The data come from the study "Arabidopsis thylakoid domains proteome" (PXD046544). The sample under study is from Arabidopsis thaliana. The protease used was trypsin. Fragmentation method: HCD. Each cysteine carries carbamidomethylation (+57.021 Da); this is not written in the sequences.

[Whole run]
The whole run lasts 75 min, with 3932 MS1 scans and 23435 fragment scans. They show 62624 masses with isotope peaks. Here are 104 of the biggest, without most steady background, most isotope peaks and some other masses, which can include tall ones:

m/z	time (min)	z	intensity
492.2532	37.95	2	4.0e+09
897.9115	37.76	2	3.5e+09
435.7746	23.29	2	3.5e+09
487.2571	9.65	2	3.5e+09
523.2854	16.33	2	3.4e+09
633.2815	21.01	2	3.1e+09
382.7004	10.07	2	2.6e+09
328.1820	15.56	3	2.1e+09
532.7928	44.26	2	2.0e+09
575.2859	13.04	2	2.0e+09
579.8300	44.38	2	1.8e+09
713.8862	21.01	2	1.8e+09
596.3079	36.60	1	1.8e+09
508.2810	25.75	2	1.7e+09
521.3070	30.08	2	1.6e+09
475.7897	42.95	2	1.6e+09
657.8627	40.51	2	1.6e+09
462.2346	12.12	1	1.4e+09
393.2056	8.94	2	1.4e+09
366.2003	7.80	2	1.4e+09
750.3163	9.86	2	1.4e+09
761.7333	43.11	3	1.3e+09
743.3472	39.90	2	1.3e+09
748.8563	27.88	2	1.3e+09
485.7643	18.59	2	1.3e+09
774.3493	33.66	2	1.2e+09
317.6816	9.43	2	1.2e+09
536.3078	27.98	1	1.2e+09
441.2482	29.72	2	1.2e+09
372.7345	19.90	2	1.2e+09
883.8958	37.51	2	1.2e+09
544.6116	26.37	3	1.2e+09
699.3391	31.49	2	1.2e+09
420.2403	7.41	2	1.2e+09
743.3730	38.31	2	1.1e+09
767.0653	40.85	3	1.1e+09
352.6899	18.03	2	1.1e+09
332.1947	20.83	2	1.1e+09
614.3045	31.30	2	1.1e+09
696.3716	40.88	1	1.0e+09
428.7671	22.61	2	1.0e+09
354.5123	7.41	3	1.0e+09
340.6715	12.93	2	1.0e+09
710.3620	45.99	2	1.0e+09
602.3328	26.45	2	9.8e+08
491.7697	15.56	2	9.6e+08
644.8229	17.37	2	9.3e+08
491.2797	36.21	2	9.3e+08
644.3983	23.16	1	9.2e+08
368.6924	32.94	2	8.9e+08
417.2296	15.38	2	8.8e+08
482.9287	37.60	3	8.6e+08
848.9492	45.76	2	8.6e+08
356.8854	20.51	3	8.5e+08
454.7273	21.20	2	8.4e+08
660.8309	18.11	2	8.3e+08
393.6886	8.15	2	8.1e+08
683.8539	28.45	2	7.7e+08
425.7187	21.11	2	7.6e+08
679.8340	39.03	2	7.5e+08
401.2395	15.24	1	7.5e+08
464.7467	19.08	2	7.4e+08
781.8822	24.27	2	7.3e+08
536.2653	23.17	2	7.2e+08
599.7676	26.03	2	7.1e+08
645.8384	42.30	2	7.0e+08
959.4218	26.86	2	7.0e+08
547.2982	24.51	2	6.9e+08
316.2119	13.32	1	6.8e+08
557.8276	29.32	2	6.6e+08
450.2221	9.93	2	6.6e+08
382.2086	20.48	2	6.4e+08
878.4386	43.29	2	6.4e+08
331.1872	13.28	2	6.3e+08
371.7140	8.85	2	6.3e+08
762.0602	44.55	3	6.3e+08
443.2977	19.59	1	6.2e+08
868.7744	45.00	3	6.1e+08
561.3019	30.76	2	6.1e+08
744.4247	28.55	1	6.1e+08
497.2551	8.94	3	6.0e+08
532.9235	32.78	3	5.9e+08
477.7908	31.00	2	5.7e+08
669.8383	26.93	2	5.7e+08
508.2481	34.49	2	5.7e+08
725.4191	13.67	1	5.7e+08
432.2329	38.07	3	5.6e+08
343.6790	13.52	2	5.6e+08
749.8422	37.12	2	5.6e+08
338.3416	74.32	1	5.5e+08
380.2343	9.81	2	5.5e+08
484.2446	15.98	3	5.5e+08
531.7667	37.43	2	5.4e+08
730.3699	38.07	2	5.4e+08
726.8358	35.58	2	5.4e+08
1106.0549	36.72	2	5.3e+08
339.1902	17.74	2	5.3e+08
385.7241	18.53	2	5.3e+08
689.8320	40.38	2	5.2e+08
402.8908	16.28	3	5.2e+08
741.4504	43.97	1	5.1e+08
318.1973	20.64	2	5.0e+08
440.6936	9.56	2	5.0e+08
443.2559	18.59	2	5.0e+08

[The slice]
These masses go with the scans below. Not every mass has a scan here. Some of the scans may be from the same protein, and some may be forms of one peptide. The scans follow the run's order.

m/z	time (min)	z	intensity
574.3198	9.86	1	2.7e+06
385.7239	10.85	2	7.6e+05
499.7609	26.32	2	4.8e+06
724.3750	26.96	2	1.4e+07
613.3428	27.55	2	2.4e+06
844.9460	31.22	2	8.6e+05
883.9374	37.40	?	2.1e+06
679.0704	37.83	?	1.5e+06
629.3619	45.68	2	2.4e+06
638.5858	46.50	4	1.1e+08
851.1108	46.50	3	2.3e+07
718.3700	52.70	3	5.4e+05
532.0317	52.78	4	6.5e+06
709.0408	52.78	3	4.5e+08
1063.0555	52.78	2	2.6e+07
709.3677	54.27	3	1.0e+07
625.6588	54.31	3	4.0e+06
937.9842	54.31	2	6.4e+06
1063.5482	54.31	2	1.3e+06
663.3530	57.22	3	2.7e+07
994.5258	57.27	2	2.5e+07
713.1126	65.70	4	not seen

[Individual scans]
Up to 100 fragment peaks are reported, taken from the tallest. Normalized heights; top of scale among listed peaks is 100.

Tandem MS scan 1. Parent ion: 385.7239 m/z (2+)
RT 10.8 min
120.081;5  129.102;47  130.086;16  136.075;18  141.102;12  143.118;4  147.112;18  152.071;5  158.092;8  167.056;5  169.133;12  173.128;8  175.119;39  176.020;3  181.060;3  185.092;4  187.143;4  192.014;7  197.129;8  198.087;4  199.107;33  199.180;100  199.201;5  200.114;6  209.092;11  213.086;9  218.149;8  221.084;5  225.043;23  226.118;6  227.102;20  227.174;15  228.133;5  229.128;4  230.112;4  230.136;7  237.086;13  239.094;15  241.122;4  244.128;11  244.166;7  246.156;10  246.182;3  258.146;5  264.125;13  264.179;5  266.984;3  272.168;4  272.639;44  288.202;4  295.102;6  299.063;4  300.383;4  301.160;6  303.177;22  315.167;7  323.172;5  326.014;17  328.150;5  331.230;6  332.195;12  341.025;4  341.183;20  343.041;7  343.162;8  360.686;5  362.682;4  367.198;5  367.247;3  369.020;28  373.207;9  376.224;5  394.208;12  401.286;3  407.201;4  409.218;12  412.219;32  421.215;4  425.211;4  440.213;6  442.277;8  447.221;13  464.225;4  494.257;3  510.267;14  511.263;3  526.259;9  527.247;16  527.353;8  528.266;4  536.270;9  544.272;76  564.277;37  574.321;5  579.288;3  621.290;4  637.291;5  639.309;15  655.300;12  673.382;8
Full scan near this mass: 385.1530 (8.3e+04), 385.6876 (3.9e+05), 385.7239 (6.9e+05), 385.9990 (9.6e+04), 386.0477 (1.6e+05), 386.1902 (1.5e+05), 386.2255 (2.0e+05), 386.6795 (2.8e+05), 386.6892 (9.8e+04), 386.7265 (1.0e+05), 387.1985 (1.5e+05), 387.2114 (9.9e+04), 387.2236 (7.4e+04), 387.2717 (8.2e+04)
Call: PVENLAK [50%]
From: Chlorophyll a-b binding protein CP26, chloroplastic (LHCB5, Q9XF89), if the peptide is right
Fragment assignments:
129.10 → y1-H2O
130.09 → y1-NH3
147.11 → y1
169.13 → a2
197.13 → b2
218.15 → y2
331.23 → y3
412.22 → a4
440.21 → b4
536.27 → b5-NH3
574.32 → y5
673.38 → y6

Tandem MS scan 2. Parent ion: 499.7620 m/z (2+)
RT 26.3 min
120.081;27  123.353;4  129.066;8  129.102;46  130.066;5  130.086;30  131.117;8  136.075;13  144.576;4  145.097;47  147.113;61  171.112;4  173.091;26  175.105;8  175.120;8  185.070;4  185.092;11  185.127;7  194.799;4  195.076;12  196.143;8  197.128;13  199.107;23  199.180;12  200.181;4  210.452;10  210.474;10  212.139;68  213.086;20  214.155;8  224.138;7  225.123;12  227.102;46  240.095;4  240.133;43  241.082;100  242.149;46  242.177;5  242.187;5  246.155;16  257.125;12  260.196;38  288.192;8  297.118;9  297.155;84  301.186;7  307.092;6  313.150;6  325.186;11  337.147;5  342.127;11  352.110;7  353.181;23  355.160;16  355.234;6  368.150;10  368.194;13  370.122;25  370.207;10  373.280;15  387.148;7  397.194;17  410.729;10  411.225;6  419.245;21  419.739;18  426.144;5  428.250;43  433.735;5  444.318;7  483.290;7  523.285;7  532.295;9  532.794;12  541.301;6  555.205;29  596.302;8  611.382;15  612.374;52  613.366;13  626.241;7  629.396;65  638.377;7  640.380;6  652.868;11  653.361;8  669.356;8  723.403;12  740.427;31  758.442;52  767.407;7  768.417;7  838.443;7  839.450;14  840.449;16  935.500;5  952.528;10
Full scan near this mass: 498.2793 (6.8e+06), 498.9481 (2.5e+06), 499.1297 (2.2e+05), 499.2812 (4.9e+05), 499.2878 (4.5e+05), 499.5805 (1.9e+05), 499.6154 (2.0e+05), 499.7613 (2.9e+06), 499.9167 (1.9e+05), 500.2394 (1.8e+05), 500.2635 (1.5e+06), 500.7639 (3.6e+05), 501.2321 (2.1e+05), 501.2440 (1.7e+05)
Call: [Formyl]-DPEQGALLK [85%]
From: Chlorophyll a-b binding protein CP26, chloroplastic (LHCB5, Q9XF89)
Fragment assignments:
129.10 → y1-H2O
130.09 → y1-NH3
147.11 → y1
213.09 → a2
241.08 → b2
242.15 → internal-GAL
242.19 → y2-H2O
257.13 → internal-QGA
260.20 → y2
337.15 → internal-PEQ-H2O
342.13 → a3
352.11 → b3-H2O
355.16 → internal-PEQ
355.23 → internal-GALL
370.12 → b3
370.21 → internal-QGAL
373.28 → y3
419.25 → y8-H2O^2
419.74 → y8-NH3^2
428.25 → y8^2
444.32 → y4
555.21 → b5
596.30 → internal-PEQGAL
612.37 → y6-NH3
626.24 → b6
629.40 → y6
740.43 → y7-H2O
758.44 → y7

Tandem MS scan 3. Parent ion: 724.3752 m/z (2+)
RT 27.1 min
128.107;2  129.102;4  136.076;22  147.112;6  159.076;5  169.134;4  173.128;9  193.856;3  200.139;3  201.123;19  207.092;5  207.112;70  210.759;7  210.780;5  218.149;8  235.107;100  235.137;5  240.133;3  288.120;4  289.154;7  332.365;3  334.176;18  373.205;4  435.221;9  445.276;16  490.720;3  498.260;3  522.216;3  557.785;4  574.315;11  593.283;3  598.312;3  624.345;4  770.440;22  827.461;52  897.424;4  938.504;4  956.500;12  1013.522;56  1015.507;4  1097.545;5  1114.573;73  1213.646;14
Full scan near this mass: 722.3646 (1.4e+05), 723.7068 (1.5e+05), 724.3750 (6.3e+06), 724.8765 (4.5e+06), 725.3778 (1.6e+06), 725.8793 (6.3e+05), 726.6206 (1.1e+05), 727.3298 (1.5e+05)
Call: AYVTGEGPVENLAK [99%]
From: Chlorophyll a-b binding protein CP26, chloroplastic (LHCB5, Q9XF89)
Fragment assignments:
129.10 → y1-H2O
136.08 → Y immonium
147.11 → y1
159.08 → internal-TG
200.14 → y2-H2O
201.12 → y2-NH3
207.11 → a2
218.15 → y2
235.11 → b2
288.12 → internal-TGE
334.18 → b3
435.22 → b4
445.28 → y4
498.26 → y10-H2O^2
557.79 → y11^2
574.32 → y5
598.31 → y12-H2O^2
770.44 → y7
827.46 → y8
938.50 → y9-H2O
956.50 → y9
1013.52 → y10
1097.55 → y11-NH3
1114.57 → y11
1213.65 → y12

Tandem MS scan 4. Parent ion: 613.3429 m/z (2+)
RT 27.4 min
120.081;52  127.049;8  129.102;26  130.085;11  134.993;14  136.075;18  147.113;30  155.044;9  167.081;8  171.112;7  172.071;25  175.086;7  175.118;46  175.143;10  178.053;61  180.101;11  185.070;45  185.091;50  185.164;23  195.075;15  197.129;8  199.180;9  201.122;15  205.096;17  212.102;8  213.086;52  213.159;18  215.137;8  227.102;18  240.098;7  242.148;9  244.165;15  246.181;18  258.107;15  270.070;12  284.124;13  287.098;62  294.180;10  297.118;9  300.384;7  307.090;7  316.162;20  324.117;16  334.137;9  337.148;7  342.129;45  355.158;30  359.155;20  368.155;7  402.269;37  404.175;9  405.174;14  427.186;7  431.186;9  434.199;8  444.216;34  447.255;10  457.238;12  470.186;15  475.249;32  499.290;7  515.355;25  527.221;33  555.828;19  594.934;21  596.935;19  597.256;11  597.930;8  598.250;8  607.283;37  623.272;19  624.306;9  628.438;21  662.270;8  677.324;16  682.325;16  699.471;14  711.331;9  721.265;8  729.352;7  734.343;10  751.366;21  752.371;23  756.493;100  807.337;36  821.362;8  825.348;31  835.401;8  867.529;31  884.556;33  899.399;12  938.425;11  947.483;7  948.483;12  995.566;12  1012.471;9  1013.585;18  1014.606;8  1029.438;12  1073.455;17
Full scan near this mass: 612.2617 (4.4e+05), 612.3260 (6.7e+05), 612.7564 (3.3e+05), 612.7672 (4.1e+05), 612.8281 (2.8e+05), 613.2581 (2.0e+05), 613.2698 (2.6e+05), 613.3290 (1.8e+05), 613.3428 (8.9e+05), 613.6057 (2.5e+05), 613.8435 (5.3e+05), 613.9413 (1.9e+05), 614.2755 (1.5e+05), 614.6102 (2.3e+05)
Call: DPEQGALLK[Formyl]VK [90%]
From: Chlorophyll a-b binding protein CP26, chloroplastic (LHCB5, Q9XF89)
Fragment assignments:
129.10 → y1-H2O
130.09 → y1-NH3
147.11 → y1
185.09 → a2
195.08 → b2-H2O
213.09 → b2
242.15 → internal-GAL
246.18 → y2
324.12 → b3-H2O
337.15 → internal-PEQ-H2O
342.13 → b3
355.16 → internal-PEQ
402.27 → y3
470.19 → b4
515.36 → y4
555.83 → y10^2
598.25 → b6
628.44 → y5
699.47 → y6
711.33 → b7
756.49 → y7
867.53 → y8-NH3
884.56 → y8
1013.59 → y9

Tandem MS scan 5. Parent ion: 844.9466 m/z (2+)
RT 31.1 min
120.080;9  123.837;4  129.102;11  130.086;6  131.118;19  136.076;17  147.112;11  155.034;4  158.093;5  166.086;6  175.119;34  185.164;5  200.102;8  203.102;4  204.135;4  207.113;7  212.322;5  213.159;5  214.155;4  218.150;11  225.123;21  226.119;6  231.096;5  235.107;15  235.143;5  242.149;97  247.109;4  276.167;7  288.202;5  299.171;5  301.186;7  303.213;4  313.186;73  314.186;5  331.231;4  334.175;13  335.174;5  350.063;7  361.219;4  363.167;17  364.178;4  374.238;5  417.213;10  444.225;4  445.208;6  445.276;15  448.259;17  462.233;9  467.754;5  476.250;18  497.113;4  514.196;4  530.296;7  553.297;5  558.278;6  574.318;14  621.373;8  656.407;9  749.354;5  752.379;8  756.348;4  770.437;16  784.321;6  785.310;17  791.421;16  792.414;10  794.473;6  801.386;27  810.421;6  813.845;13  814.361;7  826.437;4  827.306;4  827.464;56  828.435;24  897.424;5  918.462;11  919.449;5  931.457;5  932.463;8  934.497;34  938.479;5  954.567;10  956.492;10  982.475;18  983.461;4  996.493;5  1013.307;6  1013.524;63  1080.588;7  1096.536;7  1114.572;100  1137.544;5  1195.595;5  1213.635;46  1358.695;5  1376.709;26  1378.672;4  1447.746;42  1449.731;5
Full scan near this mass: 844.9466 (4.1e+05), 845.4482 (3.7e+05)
Compared with scan 3, this peptide measures about 241.14 Da heavier. Recurring here: that scan's y2, y4, y5, y7, y8, y10, y11 and y12. Shifted by that mass: scan 3's b2 to 476.25 (b4 here).
Call: IQAYVTGEGPVENLAK [99%]
From: Chlorophyll a-b binding protein CP26, chloroplastic (LHCB5, Q9XF89)
Fragment assignments:
129.10 → y1-H2O
130.09 → y1-NH3
136.08 → Y immonium
147.11 → y1
200.10 → internal-QA
207.11 → internal-AY-CO
214.16 → a2
218.15 → y2
225.12 → b2-NH3
235.11 → internal-AY
242.15 → b2
299.17 → internal-NLA
313.19 → b3
331.23 → y3
334.18 → internal-AYV
363.17 → internal-QAY
445.28 → y4
462.23 → internal-QAYV
476.25 → b4
553.30 → internal-PVENL
574.32 → y5
770.44 → y7
827.46 → y8
919.45 → b9
996.49 → y10-NH3
1013.52 → y10
1114.57 → y11
1213.64 → y12
1358.70 → y13-H2O
1376.71 → y13
1447.75 → y14

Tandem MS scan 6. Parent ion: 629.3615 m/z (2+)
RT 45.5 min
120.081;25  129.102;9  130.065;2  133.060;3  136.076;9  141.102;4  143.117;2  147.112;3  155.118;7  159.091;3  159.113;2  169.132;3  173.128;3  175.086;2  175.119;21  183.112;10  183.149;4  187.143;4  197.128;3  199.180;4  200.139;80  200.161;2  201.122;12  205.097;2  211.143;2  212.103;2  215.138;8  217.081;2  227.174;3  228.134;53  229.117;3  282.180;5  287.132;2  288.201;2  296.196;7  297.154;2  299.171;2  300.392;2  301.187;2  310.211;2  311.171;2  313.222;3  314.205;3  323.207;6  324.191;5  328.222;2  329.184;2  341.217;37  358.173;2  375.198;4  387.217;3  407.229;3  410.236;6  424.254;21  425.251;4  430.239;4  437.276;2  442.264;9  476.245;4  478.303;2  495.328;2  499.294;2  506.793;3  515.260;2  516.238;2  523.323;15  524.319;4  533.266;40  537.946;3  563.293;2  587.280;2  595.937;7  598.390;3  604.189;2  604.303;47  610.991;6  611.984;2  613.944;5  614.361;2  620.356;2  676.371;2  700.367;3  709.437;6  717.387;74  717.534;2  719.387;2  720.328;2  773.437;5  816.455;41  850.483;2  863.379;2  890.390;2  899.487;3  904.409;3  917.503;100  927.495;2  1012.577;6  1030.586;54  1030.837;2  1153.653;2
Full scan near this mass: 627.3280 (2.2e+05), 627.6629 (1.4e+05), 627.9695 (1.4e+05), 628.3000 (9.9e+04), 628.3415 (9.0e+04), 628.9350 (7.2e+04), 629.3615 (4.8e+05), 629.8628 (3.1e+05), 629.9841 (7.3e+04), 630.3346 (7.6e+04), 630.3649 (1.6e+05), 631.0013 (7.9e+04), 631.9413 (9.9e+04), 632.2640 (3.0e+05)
Call: NLLTVIAGTAER [99%]
From: Chlorophyll a-b binding protein CP26, chloroplastic (LHCB5, Q9XF89)
Fragment assignments:
173.13 → internal-TV-CO
175.12 → y1
183.11 → internal-TV-H2O
187.14 → internal-LT-CO
197.13 → internal-LT-H2O
199.18 → internal-LL-CO
200.14 → a2
201.12 → internal-TV
215.14 → internal-LT
227.17 → internal-LL
228.13 → b2
287.13 → y2-NH3
296.20 → internal-LTV-H2O
310.21 → internal-LLT-H2O
313.22 → a3
314.21 → internal-LTV
323.21 → b3-H2O
324.19 → b3-NH3
328.22 → internal-LLT
341.22 → b3
358.17 → y3-NH3
375.20 → y3
424.25 → b4-H2O
442.26 → b4
476.25 → y4
506.79 → y10-H2O^2
515.26 → y5-H2O
516.24 → y5-NH3
523.32 → b5-H2O
533.27 → y5
587.28 → y6-NH3
604.30 → y6
620.36 → precursor-H2O^2
700.37 → y7-NH3
717.39 → y7
816.46 → y8
899.49 → y9-H2O
917.50 → y9
1012.58 → y10-H2O
1030.59 → y10

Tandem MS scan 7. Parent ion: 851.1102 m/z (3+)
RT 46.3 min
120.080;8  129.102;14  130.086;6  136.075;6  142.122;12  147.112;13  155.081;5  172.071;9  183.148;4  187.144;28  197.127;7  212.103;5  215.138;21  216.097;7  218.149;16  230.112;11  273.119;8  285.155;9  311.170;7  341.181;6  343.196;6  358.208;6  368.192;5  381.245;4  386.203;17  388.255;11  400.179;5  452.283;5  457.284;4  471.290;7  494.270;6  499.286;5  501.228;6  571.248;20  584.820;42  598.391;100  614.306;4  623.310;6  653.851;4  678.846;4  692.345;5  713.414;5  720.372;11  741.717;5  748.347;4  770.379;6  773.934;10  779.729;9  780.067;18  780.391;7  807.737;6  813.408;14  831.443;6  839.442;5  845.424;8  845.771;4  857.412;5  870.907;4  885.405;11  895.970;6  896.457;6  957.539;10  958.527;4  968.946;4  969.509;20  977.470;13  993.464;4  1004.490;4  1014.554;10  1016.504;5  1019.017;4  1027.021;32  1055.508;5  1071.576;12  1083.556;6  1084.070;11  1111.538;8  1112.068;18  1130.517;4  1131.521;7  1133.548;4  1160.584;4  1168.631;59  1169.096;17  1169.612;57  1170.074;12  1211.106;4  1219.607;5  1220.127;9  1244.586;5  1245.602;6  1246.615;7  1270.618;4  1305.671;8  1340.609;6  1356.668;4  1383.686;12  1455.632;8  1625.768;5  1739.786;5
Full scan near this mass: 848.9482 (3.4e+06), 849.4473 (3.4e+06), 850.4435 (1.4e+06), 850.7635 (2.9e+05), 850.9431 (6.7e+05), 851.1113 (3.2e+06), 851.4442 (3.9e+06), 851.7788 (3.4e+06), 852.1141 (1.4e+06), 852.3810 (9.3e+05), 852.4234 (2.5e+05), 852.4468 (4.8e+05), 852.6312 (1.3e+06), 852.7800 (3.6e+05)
Call: ITNGLDFEDKLHPGGPFDPLGLAK [99%]
From: Chlorophyll a-b binding protein CP26, chloroplastic (LHCB5, Q9XF89)
Fragment assignments:
120.08 → F immonium
129.10 → y1-H2O
130.09 → y1-NH3
147.11 → y1
155.08 → internal-PG
172.07 → internal-NG
187.14 → a2
197.13 → b2-H2O
212.10 → internal-PGG
215.14 → b2
216.10 → internal-TN
218.15 → y2
273.12 → internal-TNG
285.16 → internal-NGL
311.17 → b3-H2O
358.21 → a4
368.19 → b4-H2O
381.25 → internal-PLGL
386.20 → b4
388.26 → y4
400.18 → internal-NGLD
452.28 → internal-PLGLA
471.29 → a5
494.27 → internal-DKLH
499.29 → b5
571.25 → internal-PGGPFD
584.82 → y12^2
598.39 → y6
614.31 → b6
692.35 → b12^2
713.41 → y7
741.72 → y21^3
773.93 → y15^2
779.73 → y22^3
780.07 → y22^3 iso1
813.41 → y23^3
831.44 → y16^2
845.42 → precursor-NH3^3
895.97 → y17^2
957.54 → y9
968.95 → b18-NH3^2
969.51 → y18^2
977.47 → b18^2
1014.55 → y10
1027.02 → y19^2
1071.58 → y11
1083.56 → y20^2
1112.07 → y21^2
1133.55 → b10
1160.58 → y22-NH3^2
1168.63 → y12
1169.10 → y22^2
1211.11 → y23-NH3^2
1219.61 → y23^2
1246.62 → b11
1305.67 → y13
1383.69 → b12

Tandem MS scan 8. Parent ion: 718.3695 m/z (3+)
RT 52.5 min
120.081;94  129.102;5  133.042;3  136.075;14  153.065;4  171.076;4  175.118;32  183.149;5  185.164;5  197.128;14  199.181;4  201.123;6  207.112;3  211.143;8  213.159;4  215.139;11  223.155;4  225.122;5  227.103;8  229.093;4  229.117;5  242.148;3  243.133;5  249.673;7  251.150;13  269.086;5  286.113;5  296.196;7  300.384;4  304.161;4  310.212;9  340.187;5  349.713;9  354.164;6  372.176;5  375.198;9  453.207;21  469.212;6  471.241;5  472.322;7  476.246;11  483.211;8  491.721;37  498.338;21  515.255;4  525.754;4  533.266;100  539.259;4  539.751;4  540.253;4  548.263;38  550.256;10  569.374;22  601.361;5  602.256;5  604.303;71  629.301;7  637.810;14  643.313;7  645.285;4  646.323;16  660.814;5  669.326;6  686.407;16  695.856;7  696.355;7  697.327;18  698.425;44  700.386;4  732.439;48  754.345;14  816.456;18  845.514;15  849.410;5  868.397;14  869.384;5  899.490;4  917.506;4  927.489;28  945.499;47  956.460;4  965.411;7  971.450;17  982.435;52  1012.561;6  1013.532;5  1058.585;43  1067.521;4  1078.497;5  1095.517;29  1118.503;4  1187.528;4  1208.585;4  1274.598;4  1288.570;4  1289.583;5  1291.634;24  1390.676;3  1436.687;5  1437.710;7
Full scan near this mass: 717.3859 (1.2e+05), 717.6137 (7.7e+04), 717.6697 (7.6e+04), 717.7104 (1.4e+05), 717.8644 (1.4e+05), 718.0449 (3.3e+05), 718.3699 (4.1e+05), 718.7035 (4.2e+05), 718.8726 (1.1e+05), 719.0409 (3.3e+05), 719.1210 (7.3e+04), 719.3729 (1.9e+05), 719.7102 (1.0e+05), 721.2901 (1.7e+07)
Compared with scan 6, this peptide measures about 895.38 Da heavier. Recurring here: that scan's y1, y3, y4, y5, y6 and y8.
Call: HLSDPFGNNLLT[Formyl]VIAGTAER [90%]
From: Chlorophyll a-b binding protein CP26, chloroplastic (LHCB5, Q9XF89)
Fragment assignments:
120.08 → F immonium
175.12 → y1
185.16 → internal-VI-CO
201.12 → internal-LS
213.16 → internal-VI
215.14 → internal-LT[Formyl]-CO
223.16 → a2
225.12 → internal-LT[Formyl]-H2O
229.09 → internal-NN
229.12 → internal-T[Formyl]V
242.15 → internal-IAG
243.13 → internal-LT[Formyl]
251.15 → b2
286.11 → internal-GNN
304.16 → y2
375.20 → y3
453.21 → b4
476.25 → y4
483.21 → b9-NH3^2
491.72 → b9^2
515.26 → y5-H2O
533.27 → y5
539.26 → b10-H2O^2
539.75 → b10-NH3^2
540.25 → b10-NH3^2 iso1
548.26 → b10^2
550.26 → b5
604.30 → y6
643.31 → internal-PFGNNL
660.81 → b12-NH3^2
669.33 → b12^2
697.33 → b6
700.39 → y13^2
754.35 → b7
816.46 → y8
868.40 → b8
927.49 → y9-H2O
945.50 → y9
965.41 → b9-NH3
982.44 → b9
1058.59 → y10
1067.52 → a10
1078.50 → b10-NH3
1095.52 → b10

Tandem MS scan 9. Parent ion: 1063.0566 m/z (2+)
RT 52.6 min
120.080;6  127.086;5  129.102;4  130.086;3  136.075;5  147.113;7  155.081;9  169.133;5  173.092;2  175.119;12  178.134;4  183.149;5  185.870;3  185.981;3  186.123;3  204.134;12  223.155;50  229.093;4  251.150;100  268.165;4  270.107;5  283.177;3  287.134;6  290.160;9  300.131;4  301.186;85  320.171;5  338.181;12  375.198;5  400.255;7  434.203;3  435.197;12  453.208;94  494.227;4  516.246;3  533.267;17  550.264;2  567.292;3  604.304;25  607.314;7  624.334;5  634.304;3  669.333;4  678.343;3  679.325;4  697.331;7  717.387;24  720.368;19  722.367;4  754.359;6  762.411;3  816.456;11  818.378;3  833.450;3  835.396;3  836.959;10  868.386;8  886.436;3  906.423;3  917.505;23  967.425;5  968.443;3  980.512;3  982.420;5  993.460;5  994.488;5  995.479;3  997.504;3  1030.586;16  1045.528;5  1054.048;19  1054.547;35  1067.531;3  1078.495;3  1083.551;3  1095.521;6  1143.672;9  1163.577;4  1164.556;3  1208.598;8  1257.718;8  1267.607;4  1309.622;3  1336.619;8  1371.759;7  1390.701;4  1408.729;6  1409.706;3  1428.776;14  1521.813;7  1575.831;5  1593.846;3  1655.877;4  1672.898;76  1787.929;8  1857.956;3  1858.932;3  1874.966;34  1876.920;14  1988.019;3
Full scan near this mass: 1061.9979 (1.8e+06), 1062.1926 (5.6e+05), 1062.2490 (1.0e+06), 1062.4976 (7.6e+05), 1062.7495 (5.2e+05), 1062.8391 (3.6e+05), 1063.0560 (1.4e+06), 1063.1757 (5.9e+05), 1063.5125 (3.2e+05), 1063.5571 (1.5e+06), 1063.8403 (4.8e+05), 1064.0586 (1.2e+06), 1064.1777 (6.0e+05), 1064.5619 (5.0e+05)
Compared with scan 8, this peptide measures about 27.99 Da lighter. Shared peaks include scan 8's b6, b8, b10, y1, y3, y5, y6 and y8. Shifted by that mass: that scan's y9 to 917.51, y10 to 1030.59.
Call: HLSDPFGNNLLTVIAGTAER [99%]
From: Chlorophyll a-b binding protein CP26, chloroplastic (LHCB5, Q9XF89)
Fragment assignments:
120.08 → F immonium
155.08 → internal-TA-H2O
173.09 → internal-TA
175.12 → y1
223.16 → a2
229.09 → internal-NN
251.15 → b2
287.13 → y2-NH3
320.17 → b3-H2O
338.18 → b3
375.20 → y3
435.20 → b4-H2O
453.21 → b4
516.25 → y5-NH3
533.27 → y5
550.26 → b5
604.30 → y6
669.33 → a6
679.33 → b6-H2O
697.33 → b6
717.39 → y7
816.46 → y8
836.96 → y16^2
868.39 → b8
917.51 → y9
1030.59 → y10
1054.05 → precursor-H2O^2
1054.55 → precursor-NH3^2
1067.53 → a10
1078.50 → b10-NH3
1095.52 → b10
1143.67 → y11
1208.60 → b11
1257.72 → y12
1371.76 → y13
1390.70 → b13-H2O
1408.73 → b13
1428.78 → y14
1521.81 → b14
1575.83 → y15
1655.88 → y16-NH3
1672.90 → y16
1787.93 → y17
1874.97 → y18

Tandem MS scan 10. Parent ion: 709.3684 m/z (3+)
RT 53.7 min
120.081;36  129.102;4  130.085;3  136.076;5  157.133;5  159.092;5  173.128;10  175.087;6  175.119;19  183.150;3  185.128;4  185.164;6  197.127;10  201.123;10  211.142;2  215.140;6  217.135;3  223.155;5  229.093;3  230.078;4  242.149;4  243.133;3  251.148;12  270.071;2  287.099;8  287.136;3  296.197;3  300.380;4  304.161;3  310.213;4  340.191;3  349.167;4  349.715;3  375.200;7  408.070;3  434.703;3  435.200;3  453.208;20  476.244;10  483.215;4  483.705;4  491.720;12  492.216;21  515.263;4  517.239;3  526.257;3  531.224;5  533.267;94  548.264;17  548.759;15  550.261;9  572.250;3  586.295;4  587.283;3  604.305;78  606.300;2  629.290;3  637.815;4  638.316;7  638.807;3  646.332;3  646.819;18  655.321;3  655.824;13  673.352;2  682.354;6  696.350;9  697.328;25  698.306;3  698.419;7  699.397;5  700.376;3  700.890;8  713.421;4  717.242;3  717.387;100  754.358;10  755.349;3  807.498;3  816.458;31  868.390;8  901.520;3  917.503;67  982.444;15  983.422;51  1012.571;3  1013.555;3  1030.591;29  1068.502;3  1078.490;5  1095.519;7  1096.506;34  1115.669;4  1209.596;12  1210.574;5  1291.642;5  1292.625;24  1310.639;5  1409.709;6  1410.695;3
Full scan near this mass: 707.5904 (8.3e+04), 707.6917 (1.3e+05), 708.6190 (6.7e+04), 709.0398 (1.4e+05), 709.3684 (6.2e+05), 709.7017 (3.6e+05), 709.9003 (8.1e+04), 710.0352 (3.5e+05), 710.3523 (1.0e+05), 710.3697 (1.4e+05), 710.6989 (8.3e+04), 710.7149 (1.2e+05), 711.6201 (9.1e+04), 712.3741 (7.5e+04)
Relative to scan 9, the neutral mass is about 0.98 Da heavier. Recurring here: that scan's y1, y3, y5, y6, y7, y8, y9 and y10. Moved by the same mass: that scan's b10 to 1096.51, b11 to 1209.60, b13 to 1409.71.
Call: HLSDPFGNN[Deamidated]LLTVIAGTAER [99%]
From: Chlorophyll a-b binding protein CP26, chloroplastic (LHCB5, Q9XF89)
Fragment assignments:
120.08 → F immonium
157.13 → internal-IA-CO
173.13 → internal-LS-CO
175.12 → y1
185.13 → internal-IA
197.13 → internal-LT-H2O
201.12 → internal-LS
215.14 → internal-LT
223.16 → a2
230.08 → internal-NN[Deamidated]
242.15 → internal-IAG
251.15 → b2
287.10 → internal-GNN[Deamidated]
287.14 → y2-NH3
304.16 → y2
349.17 → b6^2
375.20 → y3
434.70 → b8^2
435.20 → b4-H2O
453.21 → b4
476.24 → y4
483.22 → b9-H2O^2
483.71 → b9-NH3^2
492.22 → b9^2
515.26 → y5-H2O
533.27 → y5
548.76 → b10^2
550.26 → b5
586.30 → y6-H2O
587.28 → y6-NH3
604.31 → y6
646.82 → b12-H2O^2
655.82 → b12^2
696.35 → b13-H2O^2
697.33 → b6
717.39 → y7
754.36 → b7
816.46 → y8
868.39 → b8
917.50 → y9
983.42 → b9
1012.57 → y10-H2O
1013.56 → y10-NH3
1030.59 → y10
1078.49 → b10-H2O
1096.51 → b10
1209.60 → b11
1292.63 → b12-H2O
1310.64 → b12
1409.71 → b13

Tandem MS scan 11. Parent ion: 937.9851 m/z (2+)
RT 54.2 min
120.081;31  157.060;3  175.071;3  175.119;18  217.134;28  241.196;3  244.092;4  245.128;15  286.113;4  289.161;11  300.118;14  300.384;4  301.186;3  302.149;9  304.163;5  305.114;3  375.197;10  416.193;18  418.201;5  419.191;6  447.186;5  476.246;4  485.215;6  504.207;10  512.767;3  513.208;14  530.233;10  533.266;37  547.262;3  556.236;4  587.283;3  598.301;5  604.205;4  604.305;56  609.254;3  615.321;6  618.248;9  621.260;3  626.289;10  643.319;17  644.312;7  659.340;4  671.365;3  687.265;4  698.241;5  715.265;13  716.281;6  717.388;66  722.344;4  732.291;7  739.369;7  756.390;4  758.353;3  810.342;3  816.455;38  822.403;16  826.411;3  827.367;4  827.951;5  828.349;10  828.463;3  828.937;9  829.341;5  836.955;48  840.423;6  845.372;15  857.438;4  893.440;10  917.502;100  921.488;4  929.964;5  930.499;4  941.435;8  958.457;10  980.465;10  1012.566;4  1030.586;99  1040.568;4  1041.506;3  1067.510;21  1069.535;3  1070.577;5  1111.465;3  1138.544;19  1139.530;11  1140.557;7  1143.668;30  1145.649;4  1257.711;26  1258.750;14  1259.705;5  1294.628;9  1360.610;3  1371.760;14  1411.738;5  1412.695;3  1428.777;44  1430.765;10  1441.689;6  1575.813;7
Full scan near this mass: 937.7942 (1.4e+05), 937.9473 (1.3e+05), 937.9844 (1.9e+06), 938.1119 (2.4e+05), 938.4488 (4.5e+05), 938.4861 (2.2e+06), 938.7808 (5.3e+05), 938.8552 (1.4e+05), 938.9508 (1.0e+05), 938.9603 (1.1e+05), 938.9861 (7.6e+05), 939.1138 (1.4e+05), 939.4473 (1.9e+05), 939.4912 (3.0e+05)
Relative to scan 9, this peptide measures about 250.14 Da lighter. Shared peaks include that scan's y8, y9, y10, y11, y12, y13, y14 and y16^2. Moved by the same mass: scan 9's b5 to 300.12 (b3 here), b6 to 447.19 (b4 here), b8 to 618.25 (b6 here), b10 to 845.37 (b8 here), b11 to 958.46 (b9 here).
Call: SDPFGNNLLTVIAGTAER [99%]
From: Chlorophyll a-b binding protein CP26, chloroplastic (LHCB5, Q9XF89)
Fragment assignments:
120.08 → F immonium
175.07 → a2
175.12 → y1
217.13 → internal-PF-CO
245.13 → internal-PF
286.11 → internal-GNN
300.12 → b3
302.15 → internal-PFG
304.16 → y2
375.20 → y3
416.19 → internal-PFGN
419.19 → a4
447.19 → b4
476.25 → y4
504.21 → b5
530.23 → internal-PFGNN
533.27 → y5
604.31 → y6
618.25 → b6
643.32 → internal-PFGNNL
715.27 → b7-NH3
717.39 → y7
732.29 → b7
816.46 → y8
827.37 → b8-H2O
827.95 → y16-H2O^2
828.35 → b8-NH3
836.96 → y16^2
845.37 → b8
917.50 → y9
941.44 → b9-NH3
958.46 → b9
1012.57 → y10-H2O
1030.59 → y10
1041.51 → b10-H2O
1140.56 → b11-H2O
1143.67 → y11
1257.71 → y12
1371.76 → y13
1411.74 → y14-NH3
1428.78 → y14

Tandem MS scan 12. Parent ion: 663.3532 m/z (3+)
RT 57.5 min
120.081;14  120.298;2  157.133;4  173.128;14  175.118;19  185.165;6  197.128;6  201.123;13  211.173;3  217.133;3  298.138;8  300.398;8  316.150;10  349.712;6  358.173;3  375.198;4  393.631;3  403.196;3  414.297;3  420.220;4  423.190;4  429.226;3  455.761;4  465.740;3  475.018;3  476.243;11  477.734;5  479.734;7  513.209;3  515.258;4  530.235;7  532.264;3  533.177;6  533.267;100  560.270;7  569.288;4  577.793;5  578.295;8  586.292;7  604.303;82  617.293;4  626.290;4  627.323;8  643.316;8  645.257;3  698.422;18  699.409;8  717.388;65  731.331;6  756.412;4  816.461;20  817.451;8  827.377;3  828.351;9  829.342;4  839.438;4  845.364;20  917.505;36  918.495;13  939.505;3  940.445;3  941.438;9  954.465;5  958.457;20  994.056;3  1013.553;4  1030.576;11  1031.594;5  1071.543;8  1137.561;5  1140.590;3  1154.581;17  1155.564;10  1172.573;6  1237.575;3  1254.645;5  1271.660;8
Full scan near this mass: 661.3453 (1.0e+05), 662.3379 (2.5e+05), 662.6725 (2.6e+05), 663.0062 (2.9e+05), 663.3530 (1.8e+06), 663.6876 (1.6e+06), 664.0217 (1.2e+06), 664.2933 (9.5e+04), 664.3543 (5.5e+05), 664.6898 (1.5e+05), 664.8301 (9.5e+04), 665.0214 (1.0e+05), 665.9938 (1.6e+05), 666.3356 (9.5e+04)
Relative to scan 11, the neutral mass is about 113.08 Da heavier. The peaks in common include scan 11's y3, y4, y5, y6, y7, y8, y9 and y10. Moved by the same mass: that scan's b4 to 560.27 (b5 here), b5 to 617.29 (b6 here), b6 to 731.33 (b7 here), b8 to 958.46 (b9 here), b9 to 1071.54 (b10 here).
Call: LSDPFGNNLLTVIAGTAER [99%]
From: Chlorophyll a-b binding protein CP26, chloroplastic (LHCB5, Q9XF89)
Fragment assignments:
120.08 → F immonium
173.13 → a2
175.12 → y1
201.12 → b2
298.14 → b3-H2O
316.15 → b3
358.17 → y3-NH3
375.20 → y3
476.24 → y4
515.26 → y5-H2O
530.24 → internal-PFGNN
533.27 → y5
560.27 → b5
586.29 → y6-H2O
604.30 → y6
617.29 → b6
643.32 → internal-PFGNNL
717.39 → y7
731.33 → b7
816.46 → y8
828.35 → b8-NH3
917.51 → y9
940.45 → b9-H2O
941.44 → b9-NH3
958.46 → b9
1013.55 → y10-NH3
1030.58 → y10
1071.54 → b10
1154.58 → b11-H2O
1155.56 → b11-NH3
1254.65 → b12-NH3
1271.66 → b12

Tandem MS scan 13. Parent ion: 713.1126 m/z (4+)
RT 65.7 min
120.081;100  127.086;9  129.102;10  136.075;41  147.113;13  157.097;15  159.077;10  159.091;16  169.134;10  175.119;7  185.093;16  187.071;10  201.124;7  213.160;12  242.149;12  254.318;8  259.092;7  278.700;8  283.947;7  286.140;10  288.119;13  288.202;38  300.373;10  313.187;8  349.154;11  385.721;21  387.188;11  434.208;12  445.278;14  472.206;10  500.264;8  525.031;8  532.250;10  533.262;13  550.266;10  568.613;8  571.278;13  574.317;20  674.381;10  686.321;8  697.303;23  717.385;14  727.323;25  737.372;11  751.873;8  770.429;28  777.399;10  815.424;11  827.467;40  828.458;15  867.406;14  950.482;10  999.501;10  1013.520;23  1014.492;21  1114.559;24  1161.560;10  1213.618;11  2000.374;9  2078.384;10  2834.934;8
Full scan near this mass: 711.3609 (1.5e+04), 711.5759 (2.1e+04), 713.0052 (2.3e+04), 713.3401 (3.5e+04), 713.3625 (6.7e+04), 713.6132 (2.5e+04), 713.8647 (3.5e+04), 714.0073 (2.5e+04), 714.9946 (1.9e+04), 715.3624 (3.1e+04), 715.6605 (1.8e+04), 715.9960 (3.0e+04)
Against scan 5, the neutral mass is about 1160.54 Da heavier. Shared peaks include that scan's y1, y4, y5, y7, y8, y10, y11 and y12.
Call: LAM[Oxidation]FAM[Oxidation]LGFFIQAYVTGEGPVENLAK [99%]
From: Chlorophyll a-b binding protein CP26, chloroplastic (LHCB5, Q9XF89)
Fragment assignments:
120.08 → F immonium
129.10 → y1-H2O
136.08 → Y immonium
147.11 → y1
159.08 → internal-TG
187.07 → internal-GE
201.12 → y2-NH3
242.15 → internal-IQ
288.12 → internal-TGE
313.19 → internal-IQA
385.72 → y7^2
387.19 → internal-VTGE
445.28 → y4
532.25 → b5-H2O
550.27 → b5
574.32 → y5
697.30 → b6
770.43 → y7
827.47 → y8
867.41 → b8
950.48 → precursor^3
1013.52 → y10
1014.49 → b9
1114.56 → y11
1161.56 → b10
1213.62 → y12

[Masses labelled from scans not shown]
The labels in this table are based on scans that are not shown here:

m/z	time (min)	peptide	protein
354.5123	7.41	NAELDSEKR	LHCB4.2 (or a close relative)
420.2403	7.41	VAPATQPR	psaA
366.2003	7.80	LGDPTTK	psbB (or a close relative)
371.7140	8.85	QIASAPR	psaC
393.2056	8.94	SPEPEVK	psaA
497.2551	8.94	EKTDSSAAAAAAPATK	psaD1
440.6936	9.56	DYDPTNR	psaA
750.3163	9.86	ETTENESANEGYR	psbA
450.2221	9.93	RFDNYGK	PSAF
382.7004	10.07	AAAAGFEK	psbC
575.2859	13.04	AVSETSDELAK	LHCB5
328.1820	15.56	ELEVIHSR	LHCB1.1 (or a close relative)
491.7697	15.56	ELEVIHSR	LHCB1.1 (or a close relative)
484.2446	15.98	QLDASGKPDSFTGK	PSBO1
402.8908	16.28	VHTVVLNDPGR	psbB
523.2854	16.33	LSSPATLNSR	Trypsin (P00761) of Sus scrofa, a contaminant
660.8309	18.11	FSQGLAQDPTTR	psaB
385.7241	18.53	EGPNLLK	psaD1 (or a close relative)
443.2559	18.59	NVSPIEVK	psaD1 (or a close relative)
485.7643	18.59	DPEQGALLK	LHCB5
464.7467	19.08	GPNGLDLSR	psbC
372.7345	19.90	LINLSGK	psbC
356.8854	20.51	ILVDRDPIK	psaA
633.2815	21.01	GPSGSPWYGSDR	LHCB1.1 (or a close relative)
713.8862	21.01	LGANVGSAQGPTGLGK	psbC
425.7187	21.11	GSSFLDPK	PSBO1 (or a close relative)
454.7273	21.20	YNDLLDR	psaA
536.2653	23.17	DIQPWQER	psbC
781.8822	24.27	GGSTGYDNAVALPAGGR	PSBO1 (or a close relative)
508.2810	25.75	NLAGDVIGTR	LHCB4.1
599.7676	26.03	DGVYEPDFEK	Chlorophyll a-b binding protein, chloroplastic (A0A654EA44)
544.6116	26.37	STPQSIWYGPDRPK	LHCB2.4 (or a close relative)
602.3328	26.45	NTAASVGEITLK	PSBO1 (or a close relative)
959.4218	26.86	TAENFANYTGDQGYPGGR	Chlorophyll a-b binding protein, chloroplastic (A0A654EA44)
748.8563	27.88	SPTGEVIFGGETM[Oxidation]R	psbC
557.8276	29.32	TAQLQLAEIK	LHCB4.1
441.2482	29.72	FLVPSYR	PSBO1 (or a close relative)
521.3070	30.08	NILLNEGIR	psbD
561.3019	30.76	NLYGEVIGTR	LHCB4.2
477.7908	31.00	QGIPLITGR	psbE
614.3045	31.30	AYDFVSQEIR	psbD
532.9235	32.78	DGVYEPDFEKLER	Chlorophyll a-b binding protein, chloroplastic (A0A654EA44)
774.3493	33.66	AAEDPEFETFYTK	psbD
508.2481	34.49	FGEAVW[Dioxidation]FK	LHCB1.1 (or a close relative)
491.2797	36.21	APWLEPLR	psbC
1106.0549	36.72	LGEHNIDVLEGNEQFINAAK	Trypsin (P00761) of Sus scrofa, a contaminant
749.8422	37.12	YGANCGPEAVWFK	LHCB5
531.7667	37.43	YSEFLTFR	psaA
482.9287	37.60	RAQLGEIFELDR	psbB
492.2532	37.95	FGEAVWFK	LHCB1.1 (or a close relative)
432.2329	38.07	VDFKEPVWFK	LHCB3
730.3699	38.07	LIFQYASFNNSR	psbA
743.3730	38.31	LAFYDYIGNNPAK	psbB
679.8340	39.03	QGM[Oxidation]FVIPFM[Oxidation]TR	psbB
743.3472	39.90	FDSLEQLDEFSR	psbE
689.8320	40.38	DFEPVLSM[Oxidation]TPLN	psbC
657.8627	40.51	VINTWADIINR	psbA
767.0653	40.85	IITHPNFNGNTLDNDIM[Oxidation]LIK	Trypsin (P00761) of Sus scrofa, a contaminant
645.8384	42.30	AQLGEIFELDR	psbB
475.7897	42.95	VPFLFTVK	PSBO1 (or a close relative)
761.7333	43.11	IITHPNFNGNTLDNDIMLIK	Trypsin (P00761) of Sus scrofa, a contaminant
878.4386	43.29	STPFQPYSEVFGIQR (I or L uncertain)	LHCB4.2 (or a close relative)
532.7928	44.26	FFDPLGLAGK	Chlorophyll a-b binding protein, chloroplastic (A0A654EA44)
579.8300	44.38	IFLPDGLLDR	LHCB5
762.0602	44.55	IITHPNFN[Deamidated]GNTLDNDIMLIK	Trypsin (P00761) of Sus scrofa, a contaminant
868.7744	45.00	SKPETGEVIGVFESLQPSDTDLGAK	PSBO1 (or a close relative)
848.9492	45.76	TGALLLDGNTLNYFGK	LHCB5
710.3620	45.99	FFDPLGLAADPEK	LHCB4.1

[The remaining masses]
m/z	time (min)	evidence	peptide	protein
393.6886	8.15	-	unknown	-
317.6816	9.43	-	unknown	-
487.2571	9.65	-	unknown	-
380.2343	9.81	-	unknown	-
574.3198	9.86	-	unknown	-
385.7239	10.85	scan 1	PVENLAK (only a guess)	LHCB5, if the peptide is right
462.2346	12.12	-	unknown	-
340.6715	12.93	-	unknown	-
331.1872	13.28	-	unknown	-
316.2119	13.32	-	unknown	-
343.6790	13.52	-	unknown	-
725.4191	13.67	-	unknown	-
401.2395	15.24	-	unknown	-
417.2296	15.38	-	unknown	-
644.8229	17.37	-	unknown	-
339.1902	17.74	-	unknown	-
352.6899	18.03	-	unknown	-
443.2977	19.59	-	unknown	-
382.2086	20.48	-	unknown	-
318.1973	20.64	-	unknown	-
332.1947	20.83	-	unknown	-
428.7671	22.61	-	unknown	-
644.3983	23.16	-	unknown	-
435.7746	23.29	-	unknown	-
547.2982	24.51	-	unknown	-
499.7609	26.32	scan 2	[Formyl]-DPEQGALLK	LHCB5
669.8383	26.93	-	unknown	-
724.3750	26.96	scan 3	AYVTGEGPVENLAK	LHCB5
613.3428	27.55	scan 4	DPEQGALLK[Formyl]VK	LHCB5
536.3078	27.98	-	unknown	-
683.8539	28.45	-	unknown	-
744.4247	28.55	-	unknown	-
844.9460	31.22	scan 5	IQAYVTGEGPVENLAK	LHCB5
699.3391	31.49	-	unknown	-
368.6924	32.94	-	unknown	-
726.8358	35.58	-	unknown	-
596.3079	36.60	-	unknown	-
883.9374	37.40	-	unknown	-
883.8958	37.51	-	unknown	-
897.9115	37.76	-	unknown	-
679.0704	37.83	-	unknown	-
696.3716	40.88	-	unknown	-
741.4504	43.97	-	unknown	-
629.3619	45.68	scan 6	NLLTVIAGTAER	LHCB5
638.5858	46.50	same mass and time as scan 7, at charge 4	ITNGLDFEDKLHPGGPFDPLGLAK	LHCB5
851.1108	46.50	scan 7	ITNGLDFEDKLHPGGPFDPLGLAK	LHCB5
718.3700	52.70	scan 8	HLSDPFGNNLLT[Formyl]VIAGTAER	LHCB5
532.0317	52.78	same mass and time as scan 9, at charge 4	HLSDPFGNNLLTVIAGTAER	LHCB5
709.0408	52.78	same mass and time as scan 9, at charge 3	HLSDPFGNNLLTVIAGTAER	LHCB5
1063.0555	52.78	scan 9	HLSDPFGNNLLTVIAGTAER	LHCB5
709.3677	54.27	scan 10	HLSDPFGNN[Deamidated]LLTVIAGTAER	LHCB5
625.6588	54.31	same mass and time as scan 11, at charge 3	SDPFGNNLLTVIAGTAER	LHCB5
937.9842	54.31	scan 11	SDPFGNNLLTVIAGTAER	LHCB5
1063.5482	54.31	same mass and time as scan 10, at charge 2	HLSDPFGNN[Deamidated]LLTVIAGTAER	LHCB5
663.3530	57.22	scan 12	LSDPFGNNLLTVIAGTAER	LHCB5
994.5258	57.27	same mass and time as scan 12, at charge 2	LSDPFGNNLLTVIAGTAER	LHCB5
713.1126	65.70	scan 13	LAM[Oxidation]FAM[Oxidation]LGFFIQAYVTGEGPVENLAK	LHCB5
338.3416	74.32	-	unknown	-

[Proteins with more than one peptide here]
- Scans 2, 3, 4, 5, 6, 7, 8, 9, 10, 11, 12 and 13: 10 peptides of Chlorophyll a-b binding protein CP26, chloroplastic (LHCB5, Q9XF89). These scans cover residues 190-224 and 231-276 of its 280 residues. Scan 1 may belong here too.